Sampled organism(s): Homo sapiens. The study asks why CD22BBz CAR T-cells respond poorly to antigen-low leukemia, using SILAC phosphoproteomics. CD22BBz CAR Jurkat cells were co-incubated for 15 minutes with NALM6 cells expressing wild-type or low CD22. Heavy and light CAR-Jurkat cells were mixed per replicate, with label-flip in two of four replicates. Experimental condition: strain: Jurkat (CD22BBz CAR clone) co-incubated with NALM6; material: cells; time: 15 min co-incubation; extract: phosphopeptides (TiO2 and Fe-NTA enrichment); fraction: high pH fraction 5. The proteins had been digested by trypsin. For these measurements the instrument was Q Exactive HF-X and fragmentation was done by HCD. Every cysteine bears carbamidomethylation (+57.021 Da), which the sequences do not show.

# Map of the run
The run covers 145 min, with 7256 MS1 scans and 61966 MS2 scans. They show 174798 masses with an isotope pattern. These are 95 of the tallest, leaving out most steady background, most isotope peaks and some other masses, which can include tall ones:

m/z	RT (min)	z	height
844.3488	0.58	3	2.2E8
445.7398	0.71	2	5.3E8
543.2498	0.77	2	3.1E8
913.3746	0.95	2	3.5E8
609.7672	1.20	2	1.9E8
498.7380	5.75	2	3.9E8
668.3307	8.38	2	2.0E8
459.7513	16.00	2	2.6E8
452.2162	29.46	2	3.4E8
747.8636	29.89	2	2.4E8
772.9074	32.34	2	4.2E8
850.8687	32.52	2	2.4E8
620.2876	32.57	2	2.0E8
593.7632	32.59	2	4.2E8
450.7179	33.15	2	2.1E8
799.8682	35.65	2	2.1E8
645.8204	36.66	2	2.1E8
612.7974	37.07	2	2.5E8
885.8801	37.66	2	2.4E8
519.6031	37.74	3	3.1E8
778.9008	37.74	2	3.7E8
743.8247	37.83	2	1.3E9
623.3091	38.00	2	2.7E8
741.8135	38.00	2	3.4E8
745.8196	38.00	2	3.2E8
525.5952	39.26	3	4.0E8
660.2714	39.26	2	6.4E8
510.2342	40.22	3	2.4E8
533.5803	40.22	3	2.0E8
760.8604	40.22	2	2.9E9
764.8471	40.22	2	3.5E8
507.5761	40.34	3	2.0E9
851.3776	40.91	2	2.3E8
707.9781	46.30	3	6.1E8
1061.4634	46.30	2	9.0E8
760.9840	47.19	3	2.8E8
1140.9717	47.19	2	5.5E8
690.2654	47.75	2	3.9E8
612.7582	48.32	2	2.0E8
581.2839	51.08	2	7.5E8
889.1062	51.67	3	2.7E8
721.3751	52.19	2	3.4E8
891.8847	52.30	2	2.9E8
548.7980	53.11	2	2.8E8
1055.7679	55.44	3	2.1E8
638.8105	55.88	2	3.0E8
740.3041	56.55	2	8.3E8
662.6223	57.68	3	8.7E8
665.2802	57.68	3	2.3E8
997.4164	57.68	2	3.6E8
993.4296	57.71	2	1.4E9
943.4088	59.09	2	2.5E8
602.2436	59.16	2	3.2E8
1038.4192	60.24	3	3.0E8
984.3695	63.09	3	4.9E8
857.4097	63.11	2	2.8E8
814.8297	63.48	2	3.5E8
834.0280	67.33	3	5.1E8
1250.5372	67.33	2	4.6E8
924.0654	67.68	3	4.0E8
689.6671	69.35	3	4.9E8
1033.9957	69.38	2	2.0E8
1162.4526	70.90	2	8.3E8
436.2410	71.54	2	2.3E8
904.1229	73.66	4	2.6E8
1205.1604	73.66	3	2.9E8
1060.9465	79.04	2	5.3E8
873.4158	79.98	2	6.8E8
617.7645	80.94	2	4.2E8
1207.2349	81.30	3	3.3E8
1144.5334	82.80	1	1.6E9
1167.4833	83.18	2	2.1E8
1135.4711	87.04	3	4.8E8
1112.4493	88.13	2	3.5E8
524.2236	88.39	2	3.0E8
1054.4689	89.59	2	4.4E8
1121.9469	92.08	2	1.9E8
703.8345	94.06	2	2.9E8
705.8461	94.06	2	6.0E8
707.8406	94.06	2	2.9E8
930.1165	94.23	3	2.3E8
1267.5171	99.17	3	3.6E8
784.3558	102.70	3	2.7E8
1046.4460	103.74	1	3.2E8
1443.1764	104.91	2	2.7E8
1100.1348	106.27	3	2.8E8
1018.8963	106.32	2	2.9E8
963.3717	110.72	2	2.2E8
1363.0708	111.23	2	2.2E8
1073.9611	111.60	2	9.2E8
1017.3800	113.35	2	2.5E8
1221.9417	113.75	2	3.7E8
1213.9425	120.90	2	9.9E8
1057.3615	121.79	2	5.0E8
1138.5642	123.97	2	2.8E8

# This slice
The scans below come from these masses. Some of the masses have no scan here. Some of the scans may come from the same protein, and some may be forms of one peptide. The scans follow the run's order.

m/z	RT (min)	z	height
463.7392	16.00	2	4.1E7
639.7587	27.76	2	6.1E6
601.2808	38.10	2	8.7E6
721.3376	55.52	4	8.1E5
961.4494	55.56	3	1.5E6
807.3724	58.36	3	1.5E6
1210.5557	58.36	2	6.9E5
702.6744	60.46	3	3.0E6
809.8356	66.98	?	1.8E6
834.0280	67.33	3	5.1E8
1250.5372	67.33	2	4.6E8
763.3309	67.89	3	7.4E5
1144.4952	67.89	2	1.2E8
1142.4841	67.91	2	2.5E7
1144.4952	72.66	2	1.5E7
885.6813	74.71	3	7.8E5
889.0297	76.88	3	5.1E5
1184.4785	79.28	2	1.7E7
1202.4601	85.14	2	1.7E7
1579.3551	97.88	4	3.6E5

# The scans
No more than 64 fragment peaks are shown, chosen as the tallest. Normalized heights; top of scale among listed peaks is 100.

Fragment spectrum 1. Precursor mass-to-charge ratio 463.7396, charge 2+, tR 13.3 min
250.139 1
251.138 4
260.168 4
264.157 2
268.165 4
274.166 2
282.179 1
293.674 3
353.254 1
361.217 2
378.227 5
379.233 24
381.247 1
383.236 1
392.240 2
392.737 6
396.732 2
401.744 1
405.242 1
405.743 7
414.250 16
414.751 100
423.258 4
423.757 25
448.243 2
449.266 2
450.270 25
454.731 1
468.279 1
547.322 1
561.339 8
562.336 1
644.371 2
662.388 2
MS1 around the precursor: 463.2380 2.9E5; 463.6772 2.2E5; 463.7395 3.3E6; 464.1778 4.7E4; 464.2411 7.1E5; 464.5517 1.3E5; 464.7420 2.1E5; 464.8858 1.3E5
Suggested sequence: no reliable match

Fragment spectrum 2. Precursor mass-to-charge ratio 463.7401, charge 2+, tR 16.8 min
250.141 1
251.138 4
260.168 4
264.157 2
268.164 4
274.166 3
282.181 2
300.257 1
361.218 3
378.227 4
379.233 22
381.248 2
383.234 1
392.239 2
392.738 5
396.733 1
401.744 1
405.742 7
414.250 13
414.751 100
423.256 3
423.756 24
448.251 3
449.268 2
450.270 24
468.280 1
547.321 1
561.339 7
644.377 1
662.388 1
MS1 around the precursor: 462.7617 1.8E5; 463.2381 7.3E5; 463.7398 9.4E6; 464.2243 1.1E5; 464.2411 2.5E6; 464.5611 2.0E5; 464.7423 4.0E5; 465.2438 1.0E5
Suggested sequence: no peptide assigned

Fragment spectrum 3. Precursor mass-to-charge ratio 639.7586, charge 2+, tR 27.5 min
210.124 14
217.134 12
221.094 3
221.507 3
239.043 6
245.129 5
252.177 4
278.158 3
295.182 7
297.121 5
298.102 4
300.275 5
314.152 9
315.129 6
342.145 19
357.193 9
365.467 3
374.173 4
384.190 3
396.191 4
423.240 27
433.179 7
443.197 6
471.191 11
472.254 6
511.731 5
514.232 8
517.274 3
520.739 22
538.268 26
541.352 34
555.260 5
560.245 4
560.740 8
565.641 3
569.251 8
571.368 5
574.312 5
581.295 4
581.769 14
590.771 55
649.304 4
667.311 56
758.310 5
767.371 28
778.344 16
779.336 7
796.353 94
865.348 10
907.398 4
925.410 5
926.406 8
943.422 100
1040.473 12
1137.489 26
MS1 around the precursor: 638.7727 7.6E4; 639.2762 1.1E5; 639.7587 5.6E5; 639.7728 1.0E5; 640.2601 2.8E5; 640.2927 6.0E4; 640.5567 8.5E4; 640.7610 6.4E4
Suggested sequence: AS[Phospho]PFEEDQNR[Label:13C(6)] 99%
Labelled peaks: 217.134 internal PF-CO | 239.043 b(2) | 245.129 internal PF | 278.158 y(2)-NH3 | 295.182 y(2) | 374.173 internal PFE | 423.240 y(3) | 511.731 y(8)-H2O^2+ | 514.232 b(5)-H3PO4 | 520.739 y(8)^2+ | 538.268 y(4) | 590.771 precursor-H3PO4^2+ | 649.304 y(5)-H2O | 667.311 y(5) | 778.344 y(6)-H2O | 796.353 y(6) | 925.410 y(7)-H2O | 943.422 y(7) | 1040.473 y(8)

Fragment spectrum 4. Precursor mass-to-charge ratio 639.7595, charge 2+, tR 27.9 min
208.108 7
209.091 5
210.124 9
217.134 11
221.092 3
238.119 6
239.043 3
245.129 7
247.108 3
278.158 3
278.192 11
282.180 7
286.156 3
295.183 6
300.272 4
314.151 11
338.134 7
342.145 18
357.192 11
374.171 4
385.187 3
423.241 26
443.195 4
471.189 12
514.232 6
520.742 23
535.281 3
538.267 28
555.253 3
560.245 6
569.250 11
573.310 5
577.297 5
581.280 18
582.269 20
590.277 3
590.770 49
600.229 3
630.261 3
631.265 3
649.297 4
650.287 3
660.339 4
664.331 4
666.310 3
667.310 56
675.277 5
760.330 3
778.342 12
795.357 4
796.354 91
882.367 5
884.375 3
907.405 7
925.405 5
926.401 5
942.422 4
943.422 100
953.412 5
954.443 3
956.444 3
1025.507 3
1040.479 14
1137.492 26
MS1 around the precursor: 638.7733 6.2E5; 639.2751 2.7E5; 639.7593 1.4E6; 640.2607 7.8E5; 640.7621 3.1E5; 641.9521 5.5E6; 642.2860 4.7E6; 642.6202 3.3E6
The same precursor as scan 3 and at about the same time. Recurring here: that scan's y(2), y(3), y(4), y(5), y(6), y(7), y(8) and y(8)^2+.
Suggested sequence: AS[Phospho]PFEEDQNR[Label:13C(6)] 99%
Labelled peaks: 217.134 internal PF-CO | 238.119 b(3)-H3PO4 | 239.043 b(2) | 245.129 internal PF | 278.158 y(2)-NH3 | 295.183 y(2) | 374.171 internal PFE | 385.187 b(4)-H3PO4 | 423.241 y(3) | 514.232 b(5)-H3PO4 | 520.742 y(8)^2+ | 538.267 y(4) | 555.253 y(9)-H3PO4^2+ | 590.770 precursor-H3PO4^2+ | 649.297 y(5)-H2O | 650.287 y(5)-NH3 | 667.310 y(5) | 778.342 y(6)-H2O | 796.354 y(6) | 925.405 y(7)-H2O | 926.401 y(7)-NH3 | 943.422 y(7) | 1040.479 y(8)

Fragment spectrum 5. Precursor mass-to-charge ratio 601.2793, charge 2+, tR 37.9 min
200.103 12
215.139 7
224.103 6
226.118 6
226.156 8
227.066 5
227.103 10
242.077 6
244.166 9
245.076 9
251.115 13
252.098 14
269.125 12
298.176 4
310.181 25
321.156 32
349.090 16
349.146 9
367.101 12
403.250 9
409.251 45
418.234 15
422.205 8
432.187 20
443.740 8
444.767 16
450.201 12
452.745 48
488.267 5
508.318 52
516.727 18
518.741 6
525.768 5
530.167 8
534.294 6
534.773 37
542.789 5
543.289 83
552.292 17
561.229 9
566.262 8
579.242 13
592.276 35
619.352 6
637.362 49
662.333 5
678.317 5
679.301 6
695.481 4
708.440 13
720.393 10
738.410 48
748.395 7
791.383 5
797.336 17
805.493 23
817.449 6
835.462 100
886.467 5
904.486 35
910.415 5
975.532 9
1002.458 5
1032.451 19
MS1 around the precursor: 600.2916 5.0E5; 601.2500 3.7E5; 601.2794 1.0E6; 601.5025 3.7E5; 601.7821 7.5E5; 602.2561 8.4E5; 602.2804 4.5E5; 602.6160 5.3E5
Suggested sequence: QAS[Phospho]PTEVVER[Label:13C(6)] 99%
Labelled peaks: 200.103 b(2) | 269.125 b(3)-H3PO4 | 310.181 y(2) | 349.090 b(3)-H2O | 367.101 b(3) | 409.251 y(3) | 418.234 y(7)^2+ | 452.745 y(8)-H3PO4^2+ | 488.267 y(9)-H3PO4^2+ | 508.318 y(4) | 552.292 precursor-H3PO4^2+ | 592.276 precursor-H2O^2+ | 619.352 y(5)-H2O | 637.362 y(5) | 720.393 y(6)-H2O | 738.410 y(6) | 817.449 y(7)-H2O | 835.462 y(7) | 904.486 y(8)-H3PO4 | 1002.458 y(8)

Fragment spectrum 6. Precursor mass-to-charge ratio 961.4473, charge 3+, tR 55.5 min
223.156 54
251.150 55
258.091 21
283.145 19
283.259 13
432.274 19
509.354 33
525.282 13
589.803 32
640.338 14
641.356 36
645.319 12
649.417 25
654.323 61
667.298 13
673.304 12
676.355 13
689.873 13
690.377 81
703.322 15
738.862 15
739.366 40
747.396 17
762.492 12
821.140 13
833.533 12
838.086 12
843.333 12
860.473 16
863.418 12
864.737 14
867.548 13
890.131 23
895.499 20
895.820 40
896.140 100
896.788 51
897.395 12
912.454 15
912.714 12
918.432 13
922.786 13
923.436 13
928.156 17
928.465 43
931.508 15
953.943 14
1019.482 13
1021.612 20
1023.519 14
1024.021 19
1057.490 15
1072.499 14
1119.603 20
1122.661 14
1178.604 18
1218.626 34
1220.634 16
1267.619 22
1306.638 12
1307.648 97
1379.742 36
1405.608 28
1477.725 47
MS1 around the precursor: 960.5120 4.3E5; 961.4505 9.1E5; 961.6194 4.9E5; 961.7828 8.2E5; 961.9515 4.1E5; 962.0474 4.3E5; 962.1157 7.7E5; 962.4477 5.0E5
Suggested sequence: HIK[Label:2H(4)]EEPLS[Phospho]EEEPCTSTAIAS[Phospho]PEK[Label:2H(4)]K[Label:2H(4)] 99%
Labelled peaks: 223.156 a(2) | 251.150 b(2) | 258.091 internal PC | 283.259 y(2) | 509.354 y(4) | 525.282 b(9)-H3PO4^2+ | 589.803 b(10)-H3PO4^2+ | 641.356 b(5) | 649.417 y(6)-H3PO4 | 654.323 b(11)-H3PO4^2+ | 676.355 y(5) | 690.377 y(13)-H3PO4^2+ | 703.322 b(11)^2+ | 739.366 y(13)^2+ | 747.396 y(6) | 762.492 y(7)-H3PO4 | 833.533 y(8)-H3PO4 | 860.473 y(7) | 931.508 y(8) | 1019.482 b(18)-H3PO4^2+ | 1021.612 y(10)-H3PO4 | 1072.499 y(19)-H3PO4^2+ | 1119.603 y(10) | 1122.661 y(11)-H3PO4 | 1178.604 b(10)-H3PO4 | 1220.634 y(11) | 1267.619 y(22)-H3PO4^2+ | 1307.648 b(11)-H3PO4 | 1379.742 y(13)-H3PO4 | 1405.608 b(11) | 1477.725 y(13)

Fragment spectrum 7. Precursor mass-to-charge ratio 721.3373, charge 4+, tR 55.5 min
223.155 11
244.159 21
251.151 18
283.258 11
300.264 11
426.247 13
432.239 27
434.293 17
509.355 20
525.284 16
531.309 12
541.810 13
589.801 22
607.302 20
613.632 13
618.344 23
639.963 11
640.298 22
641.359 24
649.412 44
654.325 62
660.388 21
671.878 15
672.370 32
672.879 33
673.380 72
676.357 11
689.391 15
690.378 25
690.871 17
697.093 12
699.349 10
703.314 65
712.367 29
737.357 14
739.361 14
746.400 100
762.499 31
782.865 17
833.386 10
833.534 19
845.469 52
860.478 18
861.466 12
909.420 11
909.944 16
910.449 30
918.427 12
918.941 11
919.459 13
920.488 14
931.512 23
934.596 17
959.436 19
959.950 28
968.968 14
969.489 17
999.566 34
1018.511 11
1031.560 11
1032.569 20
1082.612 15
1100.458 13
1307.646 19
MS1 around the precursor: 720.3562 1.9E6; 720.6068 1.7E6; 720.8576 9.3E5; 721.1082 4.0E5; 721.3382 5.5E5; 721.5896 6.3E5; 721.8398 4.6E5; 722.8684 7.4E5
The same neutral mass as scan 6, at another charge and at about the same time. Shared peaks include that scan's b(5), b(11)^2+, y(2), y(4), y(5), y(7), y(8) and y(13)^2+.
Suggested sequence: HIK[Label:2H(4)]EEPLS[Phospho]EEEPCTSTAIAS[Phospho]PEK[Label:2H(4)]K[Label:2H(4)] 99%
Labelled peaks: 223.155 a(2) | 251.151 b(2) | 283.258 y(2) | 426.247 b(7)^2+ | 509.355 y(4) | 525.284 b(9)-H3PO4^2+ | 589.801 b(10)-H3PO4^2+ | 641.359 b(5) | 649.412 y(6)-H3PO4 | 654.325 b(11)-H3PO4^2+ | 676.357 y(5) | 690.378 y(13)-H3PO4^2+ | 703.314 b(11)^2+ | 739.361 y(13)^2+ | 762.499 y(7)-H3PO4 | 782.865 b(13)-H3PO4^2+ | 833.386 b(14)-H3PO4^2+ | 833.534 y(8)-H3PO4 | 860.478 y(7) | 931.512 y(8) | 934.596 y(9)-H3PO4 | 1032.569 y(9) | 1307.646 b(11)-H3PO4

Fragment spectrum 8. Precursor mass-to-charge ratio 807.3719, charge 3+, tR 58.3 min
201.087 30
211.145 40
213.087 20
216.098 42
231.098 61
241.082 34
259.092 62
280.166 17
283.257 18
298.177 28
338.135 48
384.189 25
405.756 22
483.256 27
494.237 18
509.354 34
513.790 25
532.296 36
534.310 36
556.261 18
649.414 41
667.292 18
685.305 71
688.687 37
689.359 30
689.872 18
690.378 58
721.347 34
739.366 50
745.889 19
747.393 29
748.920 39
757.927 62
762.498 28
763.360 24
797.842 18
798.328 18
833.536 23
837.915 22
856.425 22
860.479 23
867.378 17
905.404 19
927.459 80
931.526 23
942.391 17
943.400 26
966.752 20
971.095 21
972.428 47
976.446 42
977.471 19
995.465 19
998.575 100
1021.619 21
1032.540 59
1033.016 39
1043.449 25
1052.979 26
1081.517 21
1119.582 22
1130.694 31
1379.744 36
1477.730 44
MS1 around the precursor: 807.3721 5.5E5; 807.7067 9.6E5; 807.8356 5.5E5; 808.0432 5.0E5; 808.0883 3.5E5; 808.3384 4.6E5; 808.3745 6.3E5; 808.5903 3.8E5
Relative to scan 6, this peptide measures about 462.23 Da lighter. Recurring here: that scan's y(2), y(4), y(6), y(7), y(8), y(10), y(13) and y(13)^2+. Shifted by that mass: scan 6's b(11) to 943.400 (b(8) here).
Suggested sequence: EEPLSEEEPCTSTAIAS[Phospho]PEK[Label:2H(4)]K[Label:2H(4)] 99%
Labelled peaks: 211.145 internal PL | 231.098 a(2) | 241.082 b(2)-H2O | 259.092 b(2) | 280.166 internal PLS-H2O | 283.257 y(2) | 298.177 internal PLS | 338.135 b(3)-H2O | 509.354 y(4) | 556.261 b(5) | 649.414 y(6)-H3PO4 | 667.292 b(6)-H2O | 685.305 b(6) | 690.378 y(13)-H3PO4^2+ | 721.347 y(19)^3+ | 739.366 y(13)^2+ | 747.393 y(6) | 762.498 y(7)-H3PO4 | 833.536 y(8)-H3PO4 | 860.479 y(7) | 927.459 y(17)-H3PO4^2+ | 931.526 y(8) | 943.400 b(8) | 976.446 y(17)^2+ | 1021.619 y(10)-H3PO4 | 1032.540 y(9) | 1081.517 y(19)^2+ | 1119.582 y(10) | 1379.744 y(13)-H3PO4 | 1477.730 y(13)

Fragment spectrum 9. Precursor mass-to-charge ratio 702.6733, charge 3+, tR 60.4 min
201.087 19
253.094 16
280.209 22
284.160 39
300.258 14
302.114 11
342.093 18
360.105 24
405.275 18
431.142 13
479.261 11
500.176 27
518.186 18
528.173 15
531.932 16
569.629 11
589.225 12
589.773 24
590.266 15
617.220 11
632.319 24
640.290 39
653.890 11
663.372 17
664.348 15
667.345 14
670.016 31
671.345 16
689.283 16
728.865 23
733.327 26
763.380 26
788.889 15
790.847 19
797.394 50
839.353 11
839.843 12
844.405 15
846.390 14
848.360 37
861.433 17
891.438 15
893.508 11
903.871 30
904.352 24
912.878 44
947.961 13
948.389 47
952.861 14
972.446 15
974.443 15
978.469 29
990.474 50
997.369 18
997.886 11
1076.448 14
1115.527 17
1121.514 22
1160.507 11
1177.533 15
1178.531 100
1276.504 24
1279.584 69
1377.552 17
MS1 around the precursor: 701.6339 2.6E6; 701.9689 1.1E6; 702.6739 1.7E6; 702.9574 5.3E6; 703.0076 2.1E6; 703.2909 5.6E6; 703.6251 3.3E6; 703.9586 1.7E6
Suggested sequence: ISTIHDILHSQGNNS[Phospho]EVR[Label:13C(6)] 90%
Labelled peaks: 280.209 y(2) | 284.160 b(3)-H2O | 479.261 internal IHDI | 667.345 b(6) | 670.016 precursor-H3PO4^3+ | 671.345 y(12)-H3PO4^2+ | 728.865 y(13)-H3PO4^2+ | 763.380 y(7)-H3PO4 | 797.394 y(14)-H3PO4^2+ | 846.390 y(14)^2+ | 891.438 y(8)-H3PO4 | 893.508 b(8) | 978.469 y(9)-H3PO4 | 1076.448 y(9) | 1115.527 y(10)-H3PO4

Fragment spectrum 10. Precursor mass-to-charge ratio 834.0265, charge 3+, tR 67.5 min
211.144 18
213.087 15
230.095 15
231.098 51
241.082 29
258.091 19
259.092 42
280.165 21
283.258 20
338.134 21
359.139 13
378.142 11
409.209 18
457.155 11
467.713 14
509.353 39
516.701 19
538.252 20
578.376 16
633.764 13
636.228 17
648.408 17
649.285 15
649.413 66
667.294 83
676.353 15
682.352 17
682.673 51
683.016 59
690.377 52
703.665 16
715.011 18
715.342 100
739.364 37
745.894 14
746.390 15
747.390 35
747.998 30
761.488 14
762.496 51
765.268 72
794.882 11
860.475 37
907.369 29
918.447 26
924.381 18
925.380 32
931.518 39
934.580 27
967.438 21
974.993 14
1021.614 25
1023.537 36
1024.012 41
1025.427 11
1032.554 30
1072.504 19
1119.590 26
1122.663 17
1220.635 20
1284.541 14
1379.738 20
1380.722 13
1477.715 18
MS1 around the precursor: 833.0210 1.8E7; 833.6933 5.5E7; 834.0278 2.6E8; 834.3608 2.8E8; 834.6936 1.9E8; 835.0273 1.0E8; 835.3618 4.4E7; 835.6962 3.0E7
Relative to scan 8, this peptide measures about 79.96 Da heavier. Shared peaks include scan 8's y(4), y(6), y(7), y(8), y(9), y(10), y(13) and y(13)^2+. Moved by the same mass, divided by the ion's charge: that scan's b(5) to 636.228, b(6) to 765.268, y(19)^3+ to 747.998.
Suggested sequence: EEPLS[Phospho]EEEPCTSTAIAS[Phospho]PEK[Label:2H(4)]K[Label:2H(4)] 99%
Labelled peaks: 211.144 internal PL | 230.095 internal PC-CO | 231.098 a(2) | 241.082 b(2)-H2O | 258.091 internal PC | 259.092 b(2) | 283.258 y(2) | 338.134 b(3)-H2O | 359.139 internal PCT | 378.142 internal PLS[Phospho] | 509.353 y(4) | 538.252 b(5)-H3PO4 | 578.376 y(5)-H3PO4 | 636.228 b(5) | 649.413 y(6)-H3PO4 | 667.294 b(6)-H3PO4 | 676.353 y(5) | 690.377 y(13)-H3PO4^2+ | 739.364 y(13)^2+ | 747.390 y(6) | 747.998 y(19)^3+ | 762.496 y(7)-H3PO4 | 765.268 b(6) | 794.882 y(14)-H2O^2+ | 860.475 y(7) | 925.380 b(8)-H3PO4 | 931.518 y(8) | 934.580 y(9)-H3PO4 | 967.438 y(17)-H3PO4^2+ | 1021.614 y(10)-H3PO4 | 1032.554 y(9) | 1072.504 y(19)-H3PO4^2+ | 1119.590 y(10) | 1122.663 y(11)-H3PO4 | 1220.635 y(11) | 1379.738 y(13)-H3PO4 | 1477.715 y(13)

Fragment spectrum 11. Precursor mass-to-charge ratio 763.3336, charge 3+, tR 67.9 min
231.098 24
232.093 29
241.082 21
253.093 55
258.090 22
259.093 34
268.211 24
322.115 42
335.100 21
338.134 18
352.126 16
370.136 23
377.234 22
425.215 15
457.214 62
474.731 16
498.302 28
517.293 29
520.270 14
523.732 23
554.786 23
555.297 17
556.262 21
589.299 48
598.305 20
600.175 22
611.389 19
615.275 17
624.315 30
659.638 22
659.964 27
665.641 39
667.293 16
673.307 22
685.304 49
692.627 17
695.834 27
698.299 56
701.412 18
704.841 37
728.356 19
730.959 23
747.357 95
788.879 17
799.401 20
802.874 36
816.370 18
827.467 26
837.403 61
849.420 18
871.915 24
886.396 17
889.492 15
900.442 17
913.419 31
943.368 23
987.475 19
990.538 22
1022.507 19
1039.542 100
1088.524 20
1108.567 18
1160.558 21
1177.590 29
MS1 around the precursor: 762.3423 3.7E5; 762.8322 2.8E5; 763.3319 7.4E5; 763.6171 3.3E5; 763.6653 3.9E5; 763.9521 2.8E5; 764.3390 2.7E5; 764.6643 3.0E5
Compared with scan 8, the neutral mass is about 132.11 Da lighter. Shared peaks include that scan's b(2), b(5) and b(6). Moved by the same mass: that scan's y(4) to 377.234 (y(3) here), y(6) to 615.275 (y(5) here), y(7) to 728.356 (y(6) here), y(8) to 799.401 (y(7) here), y(9) to 900.442 (y(8) here).
Suggested sequence: EEPLSEEEPCTSTAIAS[Phospho]PEK[Label:2H(4)] 99%
Labelled peaks: 231.098 a(2) | 241.082 b(2)-H2O | 259.093 b(2) | 338.134 b(3)-H2O | 352.126 internal IAS[Phospho] | 377.234 y(3) | 517.293 y(5)-H3PO4 | 556.262 b(5) | 615.275 y(5) | 624.315 y(12)-H3PO4^2+ | 667.293 b(6)-H2O | 673.307 y(12)^2+ | 685.304 b(6) | 701.412 y(7)-H3PO4 | 728.356 y(6) | 799.401 y(7) | 889.492 y(9)-H3PO4 | 900.442 y(8) | 987.475 y(9) | 990.538 y(10)-H3PO4 | 1088.524 y(10)

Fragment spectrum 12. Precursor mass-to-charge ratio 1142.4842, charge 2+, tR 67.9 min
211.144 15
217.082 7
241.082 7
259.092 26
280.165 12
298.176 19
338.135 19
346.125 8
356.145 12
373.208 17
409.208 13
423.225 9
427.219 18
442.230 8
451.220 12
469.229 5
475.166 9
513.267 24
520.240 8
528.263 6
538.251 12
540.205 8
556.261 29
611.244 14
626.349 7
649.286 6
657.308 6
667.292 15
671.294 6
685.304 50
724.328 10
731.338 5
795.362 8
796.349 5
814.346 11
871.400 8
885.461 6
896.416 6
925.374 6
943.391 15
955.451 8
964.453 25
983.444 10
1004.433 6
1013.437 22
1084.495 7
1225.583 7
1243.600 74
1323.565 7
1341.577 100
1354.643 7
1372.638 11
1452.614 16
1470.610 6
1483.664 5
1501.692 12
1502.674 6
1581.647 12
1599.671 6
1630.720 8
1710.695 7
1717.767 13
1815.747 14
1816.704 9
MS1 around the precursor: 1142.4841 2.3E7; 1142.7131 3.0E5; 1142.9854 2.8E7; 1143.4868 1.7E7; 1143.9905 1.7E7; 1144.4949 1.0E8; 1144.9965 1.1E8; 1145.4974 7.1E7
Compared with scan 11, this peptide measures about 4.03 Da lighter. Shared peaks include scan 11's b(2), b(5) and b(6). Moved by the same mass: scan 11's y(3) to 373.208, y(5) to 611.244, y(6) to 724.328, y(7) to 795.362, y(8) to 896.416.
Suggested sequence: EEPLSEEEPCTSTAIAS[Phospho]PEK 99%
Labelled peaks: 211.144 internal PL | 217.082 internal SE | 241.082 b(2)-H2O | 259.092 b(2) | 280.165 internal PLS-H2O | 298.176 internal PLS | 338.135 b(3)-H2O | 346.125 internal SEE | 356.145 b(3) | 373.208 y(3) | 427.219 internal EPLS | 442.230 y(4)-H3PO4 | 451.220 b(4)-H2O | 469.229 b(4) | 475.166 internal SEEE | 513.267 y(5)-H3PO4 | 528.263 a(5) | 538.251 b(5)-H2O | 540.205 y(4) | 556.261 b(5) | 611.244 y(5) | 626.349 y(6)-H3PO4 | 657.308 a(6) | 667.292 b(6)-H2O | 671.294 y(12)^2+ | 685.304 b(6) | 724.328 y(6) | 795.362 y(7) | 814.346 b(7) | 885.461 y(9)-H3PO4 | 896.416 y(8) | 925.374 b(8)-H2O | 943.391 b(8) | 964.453 y(18)-H3PO4^2+ | 983.444 y(9) | 1004.433 y(18)-H2O^2+ | 1013.437 y(18)^2+ | 1084.495 y(10) | 1243.600 y(12)-H3PO4 | 1323.565 y(12)-H2O | 1341.577 y(12) | 1372.638 y(13)-H3PO4 | 1452.614 y(13)-H2O | 1470.610 y(13) | 1501.692 y(14)-H3PO4 | 1581.647 y(14)-H2O | 1599.671 y(14) | 1630.720 y(15)-H3PO4 | 1710.695 y(15)-H2O | 1717.767 y(16)-H3PO4 | 1815.747 y(16)

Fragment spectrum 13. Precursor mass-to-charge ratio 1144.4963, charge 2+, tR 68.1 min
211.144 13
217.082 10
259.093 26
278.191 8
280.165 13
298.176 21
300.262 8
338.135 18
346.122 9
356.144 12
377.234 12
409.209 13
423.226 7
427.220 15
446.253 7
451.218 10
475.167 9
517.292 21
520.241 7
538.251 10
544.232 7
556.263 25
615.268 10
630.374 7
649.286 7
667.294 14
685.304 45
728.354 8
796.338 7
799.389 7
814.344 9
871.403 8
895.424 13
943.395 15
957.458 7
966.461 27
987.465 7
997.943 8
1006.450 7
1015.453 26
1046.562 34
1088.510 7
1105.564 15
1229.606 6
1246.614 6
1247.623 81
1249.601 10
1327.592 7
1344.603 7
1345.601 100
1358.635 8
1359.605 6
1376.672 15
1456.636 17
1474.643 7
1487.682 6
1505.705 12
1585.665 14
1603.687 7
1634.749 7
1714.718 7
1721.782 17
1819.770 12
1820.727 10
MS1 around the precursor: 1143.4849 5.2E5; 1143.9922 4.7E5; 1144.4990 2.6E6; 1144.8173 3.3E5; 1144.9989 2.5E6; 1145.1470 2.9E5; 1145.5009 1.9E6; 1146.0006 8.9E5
The same neutral mass as scan 11, at another charge and at about the same time. Recurring here: that scan's b(5), b(6), y(3), y(5), y(6), y(7), y(9) and y(10).
Suggested sequence: EEPLSEEEPCTSTAIAS[Phospho]PEK[Label:2H(4)] 99%
Labelled peaks: 211.144 internal PL | 217.082 internal SE | 259.093 b(2) | 280.165 internal PLS-H2O | 298.176 internal PLS | 338.135 b(3)-H2O | 346.122 internal SEE | 356.144 b(3) | 377.234 y(3) | 427.220 internal EPLS | 446.253 y(4)-H3PO4 | 451.218 b(4)-H2O | 475.167 internal SEEE | 517.292 y(5)-H3PO4 | 538.251 b(5)-H2O | 544.232 y(4) | 556.263 b(5) | 615.268 y(5) | 630.374 y(6)-H3PO4 | 667.294 b(6)-H2O | 685.304 b(6) | 728.354 y(6) | 796.338 b(7)-H2O | 799.389 y(7) | 814.344 b(7) | 943.395 b(8) | 966.461 y(18)-H3PO4^2+ | 987.465 y(9) | 1006.450 y(18)-H2O^2+ | 1015.453 y(18)^2+ | 1088.510 y(10) | 1247.623 y(12)-H3PO4 | 1327.592 y(12)-H2O | 1345.601 y(12) | 1376.672 y(13)-H3PO4 | 1456.636 y(13)-H2O | 1474.643 y(13) | 1505.705 y(14)-H3PO4 | 1585.665 y(14)-H2O | 1603.687 y(14) | 1634.749 y(15)-H3PO4 | 1714.718 y(15)-H2O | 1721.782 y(16)-H3PO4 | 1819.770 y(16)

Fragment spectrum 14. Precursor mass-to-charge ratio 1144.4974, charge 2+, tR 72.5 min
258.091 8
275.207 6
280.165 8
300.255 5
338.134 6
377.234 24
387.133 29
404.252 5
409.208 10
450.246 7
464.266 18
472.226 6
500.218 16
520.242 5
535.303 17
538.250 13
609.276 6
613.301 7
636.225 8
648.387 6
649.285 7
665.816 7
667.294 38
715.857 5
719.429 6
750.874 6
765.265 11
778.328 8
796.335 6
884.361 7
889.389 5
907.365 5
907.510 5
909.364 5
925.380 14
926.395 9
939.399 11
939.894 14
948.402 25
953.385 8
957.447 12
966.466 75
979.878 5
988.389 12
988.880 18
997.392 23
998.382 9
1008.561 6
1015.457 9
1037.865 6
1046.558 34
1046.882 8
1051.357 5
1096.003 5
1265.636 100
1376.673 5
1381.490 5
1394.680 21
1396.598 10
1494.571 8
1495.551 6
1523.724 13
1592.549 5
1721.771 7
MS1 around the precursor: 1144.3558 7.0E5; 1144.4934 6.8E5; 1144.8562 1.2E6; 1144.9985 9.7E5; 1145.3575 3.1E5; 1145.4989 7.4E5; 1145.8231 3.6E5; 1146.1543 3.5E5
Compared with scan 10, the neutral mass is about 212.08 Da lighter. Shared peaks include that scan's b(5) and b(6). Shifted by that mass: scan 10's y(5) to 464.266 (y(4) here), y(6) to 535.303 (y(5) here), y(7) to 648.387 (y(6) here), y(8) to 719.429 (y(7) here), y(10) to 907.510 (y(9) here).
Suggested sequence: EEPLS[Phospho]EEEPCTSTAIASPEK[Label:2H(4)] 99%
Labelled peaks: 258.091 internal PC | 338.134 b(3)-H2O | 377.234 y(3) | 387.133 internal EPC | 464.266 y(4) | 535.303 y(5) | 538.250 b(5)-H3PO4 | 636.225 b(5) | 648.387 y(6) | 667.294 b(6)-H3PO4 | 719.429 y(7) | 765.265 b(6) | 796.335 b(7)-H3PO4 | 907.510 y(9) | 925.380 b(8)-H3PO4 | 966.466 y(18)-H3PO4^2+ | 1008.561 y(10) | 1015.457 y(18)^2+ | 1265.636 y(12) | 1376.673 y(13)-H2O | 1381.490 b(11) | 1394.680 y(13) | 1523.724 y(14)

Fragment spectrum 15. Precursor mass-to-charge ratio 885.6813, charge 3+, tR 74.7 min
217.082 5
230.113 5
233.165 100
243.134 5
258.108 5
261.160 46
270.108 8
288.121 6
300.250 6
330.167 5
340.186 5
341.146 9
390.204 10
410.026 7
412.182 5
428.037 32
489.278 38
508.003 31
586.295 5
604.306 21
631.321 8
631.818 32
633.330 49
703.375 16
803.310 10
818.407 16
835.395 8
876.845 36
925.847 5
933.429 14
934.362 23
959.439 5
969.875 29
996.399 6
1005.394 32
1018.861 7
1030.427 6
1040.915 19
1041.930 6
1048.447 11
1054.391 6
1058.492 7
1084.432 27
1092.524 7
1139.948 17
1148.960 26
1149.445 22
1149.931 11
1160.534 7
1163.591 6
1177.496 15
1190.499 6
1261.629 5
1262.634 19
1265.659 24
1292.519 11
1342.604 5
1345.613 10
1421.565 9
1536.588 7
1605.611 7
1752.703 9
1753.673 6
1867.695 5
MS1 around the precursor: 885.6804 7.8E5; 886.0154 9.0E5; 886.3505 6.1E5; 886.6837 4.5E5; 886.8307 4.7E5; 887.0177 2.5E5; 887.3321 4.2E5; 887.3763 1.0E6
Suggested sequence: FLESAAADFS[Phospho]DEDEDDDVDGREK 99%
Labelled peaks: 217.082 internal ES | 230.113 internal SAA | 233.165 a(2) | 243.134 internal LE | 258.108 internal AAD | 261.160 b(2) | 270.108 internal ESA-H2O | 288.121 internal ESA | 330.167 internal LES | 390.204 b(3) | 489.278 y(4) | 586.295 y(5)-H2O | 604.306 y(5) | 703.375 y(6) | 803.310 y(14)-H3PO4^2+ | 818.407 y(7) | 876.845 y(15)-H3PO4^2+ | 925.847 y(15)^2+ | 933.429 y(8) | 934.362 y(16)-H3PO4^2+ | 969.875 y(17)-H3PO4^2+ | 1005.394 y(18)-H3PO4^2+ | 1018.861 y(17)^2+ | 1030.427 y(9)-H2O | 1040.915 y(19)-H3PO4^2+ | 1048.447 y(9) | 1054.391 y(18)^2+ | 1084.432 y(20)-H3PO4^2+ | 1148.960 y(21)-H3PO4^2+ | 1177.496 y(10) | 1292.519 y(11) | 1421.565 y(12) | 1536.588 y(13) | 1605.611 y(14)-H3PO4 | 1752.703 y(15)-H3PO4 | 1867.695 y(16)-H3PO4

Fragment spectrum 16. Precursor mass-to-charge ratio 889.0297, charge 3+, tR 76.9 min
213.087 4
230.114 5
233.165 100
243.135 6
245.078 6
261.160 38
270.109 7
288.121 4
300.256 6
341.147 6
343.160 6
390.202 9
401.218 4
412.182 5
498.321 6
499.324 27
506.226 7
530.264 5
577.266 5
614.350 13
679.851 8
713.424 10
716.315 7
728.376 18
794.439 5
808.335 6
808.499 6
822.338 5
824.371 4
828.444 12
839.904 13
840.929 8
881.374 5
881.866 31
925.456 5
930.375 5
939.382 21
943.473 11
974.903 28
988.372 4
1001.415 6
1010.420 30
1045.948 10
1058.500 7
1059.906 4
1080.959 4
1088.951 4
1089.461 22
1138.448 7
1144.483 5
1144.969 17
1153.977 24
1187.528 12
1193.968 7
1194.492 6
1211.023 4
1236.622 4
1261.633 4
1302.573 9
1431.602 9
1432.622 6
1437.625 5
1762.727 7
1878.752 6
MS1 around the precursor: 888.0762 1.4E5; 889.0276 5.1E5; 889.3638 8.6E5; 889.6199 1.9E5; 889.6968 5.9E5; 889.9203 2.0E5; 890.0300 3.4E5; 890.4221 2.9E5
Relative to scan 15, this peptide measures about 10.05 Da heavier. The peaks in common include that scan's b(2) and b(3). Shifted by that mass: that scan's y(4) to 499.324, y(5) to 614.350, y(6) to 713.424, y(7) to 828.444, y(8) to 943.473.
Suggested sequence: FLESAAADFS[Phospho]DEDEDDDVDGR[Label:13C(6)]EK[Label:2H(4)] 99%
Labelled peaks: 230.114 internal SAA | 233.165 a(2) | 243.135 internal LE | 245.078 internal DE | 261.160 b(2) | 270.109 internal ESA-H2O | 288.121 internal ESA | 390.202 b(3) | 499.324 y(4) | 530.264 b(5)-H2O | 614.350 y(5) | 713.424 y(6) | 716.315 y(12)^2+ | 808.335 y(14)-H3PO4^2+ | 828.444 y(7) | 881.866 y(15)-H3PO4^2+ | 925.456 y(8)-H2O | 939.382 y(16)-H3PO4^2+ | 943.473 y(8) | 974.903 y(17)-H3PO4^2+ | 988.372 y(16)^2+ | 1010.420 y(18)-H3PO4^2+ | 1045.948 y(19)-H3PO4^2+ | 1058.500 y(9) | 1089.461 y(20)-H3PO4^2+ | 1138.448 y(20)^2+ | 1153.977 y(21)-H3PO4^2+ | 1187.528 y(10) | 1193.968 y(21)-H2O^2+ | 1302.573 y(11) | 1431.602 y(12) | 1762.727 y(15)-H3PO4

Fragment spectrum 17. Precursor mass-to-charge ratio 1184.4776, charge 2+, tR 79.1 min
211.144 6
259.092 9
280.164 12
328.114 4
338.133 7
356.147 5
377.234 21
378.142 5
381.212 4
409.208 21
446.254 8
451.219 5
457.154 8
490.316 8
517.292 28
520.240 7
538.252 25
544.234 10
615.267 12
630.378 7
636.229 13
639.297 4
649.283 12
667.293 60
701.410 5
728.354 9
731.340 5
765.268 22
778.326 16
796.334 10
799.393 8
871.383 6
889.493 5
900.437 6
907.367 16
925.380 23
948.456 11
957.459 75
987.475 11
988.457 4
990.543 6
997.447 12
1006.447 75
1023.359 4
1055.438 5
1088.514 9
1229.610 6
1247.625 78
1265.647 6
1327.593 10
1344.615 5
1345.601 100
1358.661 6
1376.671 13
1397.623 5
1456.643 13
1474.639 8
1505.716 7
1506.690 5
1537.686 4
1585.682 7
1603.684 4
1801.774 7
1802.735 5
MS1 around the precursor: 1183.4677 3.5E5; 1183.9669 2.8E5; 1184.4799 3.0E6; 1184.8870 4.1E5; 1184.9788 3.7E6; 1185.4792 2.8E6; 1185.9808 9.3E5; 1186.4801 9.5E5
Compared with scan 14, the neutral mass is about 79.96 Da heavier. The peaks in common include that scan's b(5), b(6) and y(3). Moved by the same mass: that scan's y(4) to 544.234, y(5) to 615.267, y(6) to 728.354, y(7) to 799.393, y(9) to 987.475.
Suggested sequence: EEPLS[Phospho]EEEPCTSTAIAS[Phospho]PEK[Label:2H(4)] 99%
Labelled peaks: 211.144 internal PL | 259.092 b(2) | 338.133 b(3)-H2O | 356.147 b(3) | 377.234 y(3) | 378.142 internal PLS[Phospho] | 446.254 y(4)-H3PO4 | 451.219 b(4)-H2O | 517.292 y(5)-H3PO4 | 538.252 b(5)-H3PO4 | 544.234 y(4) | 615.267 y(5) | 630.378 y(6)-H3PO4 | 636.229 b(5) | 667.293 b(6)-H3PO4 | 701.410 y(7)-H3PO4 | 728.354 y(6) | 765.268 b(6) | 796.334 b(7)-H3PO4 | 799.393 y(7) | 889.493 y(9)-H3PO4 | 900.437 y(8) | 925.380 b(8)-H3PO4 | 987.475 y(9) | 990.543 y(10)-H3PO4 | 1006.447 y(18)-H3PO4^2+ | 1023.359 b(8) | 1055.438 y(18)^2+ | 1088.514 y(10) | 1247.625 y(12)-H3PO4 | 1327.593 y(12)-H2O | 1345.601 y(12) | 1376.671 y(13)-H3PO4 | 1456.643 y(13)-H2O | 1474.639 y(13) | 1505.716 y(14)-H3PO4 | 1585.682 y(14)-H2O | 1603.684 y(14) | 1801.774 y(16)-H3PO4

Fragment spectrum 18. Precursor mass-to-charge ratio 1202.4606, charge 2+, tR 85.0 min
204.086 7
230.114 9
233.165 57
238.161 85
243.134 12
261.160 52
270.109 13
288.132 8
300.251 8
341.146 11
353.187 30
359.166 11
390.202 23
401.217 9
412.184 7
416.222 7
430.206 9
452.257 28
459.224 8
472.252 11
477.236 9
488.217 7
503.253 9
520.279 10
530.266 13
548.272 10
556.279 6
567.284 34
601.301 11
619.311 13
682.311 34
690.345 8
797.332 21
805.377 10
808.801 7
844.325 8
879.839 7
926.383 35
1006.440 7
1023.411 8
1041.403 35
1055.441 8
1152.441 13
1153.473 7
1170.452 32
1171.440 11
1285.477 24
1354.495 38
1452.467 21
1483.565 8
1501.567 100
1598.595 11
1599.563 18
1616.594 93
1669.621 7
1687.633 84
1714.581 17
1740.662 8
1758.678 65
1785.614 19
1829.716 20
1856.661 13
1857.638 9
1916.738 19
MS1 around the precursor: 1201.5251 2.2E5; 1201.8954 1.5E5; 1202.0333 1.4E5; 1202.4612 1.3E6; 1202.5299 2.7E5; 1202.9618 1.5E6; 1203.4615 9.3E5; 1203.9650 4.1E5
Relative to scan 15, this peptide measures about 251.12 Da lighter. Shared peaks include scan 15's b(2) and b(3). Shifted by that mass: that scan's y(4) to 238.161 (y(2) here), y(5) to 353.187 (y(3) here), y(6) to 452.257 (y(4) here), y(7) to 567.284 (y(5) here), y(8) to 682.311 (y(6) here).
Suggested sequence: FLESAAADFS[Phospho]DEDEDDDVDGR[Label:13C(6)] 99%
Labelled peaks: 230.114 internal SAA | 233.165 a(2) | 238.161 y(2) | 243.134 internal LE | 261.160 b(2) | 353.187 y(3) | 390.202 b(3) | 452.257 y(4) | 459.224 b(4)-H2O | 477.236 b(4) | 520.279 a(5) | 530.266 b(5)-H2O | 548.272 b(5) | 567.284 y(5) | 601.301 b(6)-H2O | 619.311 b(6) | 682.311 y(6) | 690.345 b(7) | 797.332 y(7) | 805.377 b(8) | 808.801 y(14)-H3PO4^2+ | 844.325 y(15)-H3PO4^2+ | 879.839 y(16)-H3PO4^2+ | 926.383 y(8) | 1023.411 y(9)-H2O | 1041.403 y(9) | 1152.441 y(10)-H2O | 1153.473 precursor-H3PO4^2+ | 1170.452 y(10) | 1285.477 y(11) | 1354.495 y(12)-H3PO4 | 1452.467 y(12) | 1501.567 y(13)-H3PO4 | 1599.563 y(13) | 1616.594 y(14)-H3PO4 | 1687.633 y(15)-H3PO4 | 1714.581 y(14) | 1758.678 y(16)-H3PO4 | 1785.614 y(15) | 1829.716 y(17)-H3PO4 | 1856.661 y(16) | 1916.738 y(18)-H3PO4

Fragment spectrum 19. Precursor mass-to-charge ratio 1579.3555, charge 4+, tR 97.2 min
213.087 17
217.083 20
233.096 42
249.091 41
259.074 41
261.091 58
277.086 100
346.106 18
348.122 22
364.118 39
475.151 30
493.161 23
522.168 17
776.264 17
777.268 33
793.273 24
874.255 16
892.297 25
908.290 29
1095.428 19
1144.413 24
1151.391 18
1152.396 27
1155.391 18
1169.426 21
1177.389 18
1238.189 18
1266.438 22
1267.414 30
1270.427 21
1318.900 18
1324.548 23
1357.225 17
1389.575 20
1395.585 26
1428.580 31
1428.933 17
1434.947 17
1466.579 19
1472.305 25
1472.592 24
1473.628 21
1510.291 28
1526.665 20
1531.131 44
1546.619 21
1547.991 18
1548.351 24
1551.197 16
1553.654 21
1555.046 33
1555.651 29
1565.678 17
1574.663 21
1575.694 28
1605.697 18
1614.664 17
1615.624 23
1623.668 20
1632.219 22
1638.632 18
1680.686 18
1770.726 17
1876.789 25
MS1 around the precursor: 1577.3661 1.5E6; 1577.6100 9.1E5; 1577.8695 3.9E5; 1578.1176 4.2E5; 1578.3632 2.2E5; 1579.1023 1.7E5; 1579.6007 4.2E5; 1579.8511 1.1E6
Suggested sequence: unknown

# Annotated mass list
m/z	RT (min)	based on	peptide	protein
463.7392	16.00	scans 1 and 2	unlabelled	-
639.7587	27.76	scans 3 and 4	AS[Phospho]PFEEDQNR[Label:13C(6)]	PUM2
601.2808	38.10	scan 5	QAS[Phospho]PTEVVER[Label:13C(6)]	PUM2
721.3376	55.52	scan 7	HIK[Label:2H(4)]EEPLS[Phospho]EEEPCTSTAIAS[Phospho]PEK[Label:2H(4)]K[Label:2H(4)]	NOP58
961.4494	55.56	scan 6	HIK[Label:2H(4)]EEPLS[Phospho]EEEPCTSTAIAS[Phospho]PEK[Label:2H(4)]K[Label:2H(4)]	NOP58
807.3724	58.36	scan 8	EEPLSEEEPCTSTAIAS[Phospho]PEK[Label:2H(4)]K[Label:2H(4)]	NOP58
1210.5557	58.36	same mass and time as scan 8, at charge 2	EEPLSEEEPCTSTAIAS[Phospho]PEK[Label:2H(4)]K[Label:2H(4)]	NOP58
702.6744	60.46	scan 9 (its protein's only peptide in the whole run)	ISTIHDILHSQGNNS[Phospho]EVR[Label:13C(6)]	POC5 (rests on one peptide)
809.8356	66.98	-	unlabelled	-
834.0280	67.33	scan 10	EEPLS[Phospho]EEEPCTSTAIAS[Phospho]PEK[Label:2H(4)]K[Label:2H(4)]	NOP58
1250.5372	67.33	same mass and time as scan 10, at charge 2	EEPLS[Phospho]EEEPCTSTAIAS[Phospho]PEK[Label:2H(4)]K[Label:2H(4)]	NOP58
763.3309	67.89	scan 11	EEPLSEEEPCTSTAIAS[Phospho]PEK[Label:2H(4)]	NOP58
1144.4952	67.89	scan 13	EEPLSEEEPCTSTAIAS[Phospho]PEK[Label:2H(4)]	NOP58
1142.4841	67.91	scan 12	EEPLSEEEPCTSTAIAS[Phospho]PEK	NOP58
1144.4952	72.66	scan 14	EEPLS[Phospho]EEEPCTSTAIASPEK[Label:2H(4)]	NOP58
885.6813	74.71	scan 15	FLESAAADFS[Phospho]DEDEDDDVDGREK	STRN
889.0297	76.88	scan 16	FLESAAADFS[Phospho]DEDEDDDVDGR[Label:13C(6)]EK[Label:2H(4)]	STRN
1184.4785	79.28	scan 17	EEPLS[Phospho]EEEPCTSTAIAS[Phospho]PEK[Label:2H(4)]	NOP58
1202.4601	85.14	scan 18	FLESAAADFS[Phospho]DEDEDDDVDGR[Label:13C(6)]	STRN
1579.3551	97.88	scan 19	unlabelled	-

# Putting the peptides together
- Scans 3, 4 and 5: 2 peptides of Pumilio homolog 2 (PUM2, Q8TB72). These scans cover residues 135-144 and 180-189 of its 1066 residues.
- Scans 6, 7, 8, 10, 11, 12, 13, 14 and 17: 3 peptides of Nucleolar protein 58 (NOP58, Q9Y2X3). These scans cover residues 495-518 of its 529 residues.
- Scans 15, 16 and 18: 2 peptides of Striatin (STRN, O43815). These scans cover residues 236-258 of its 780 residues.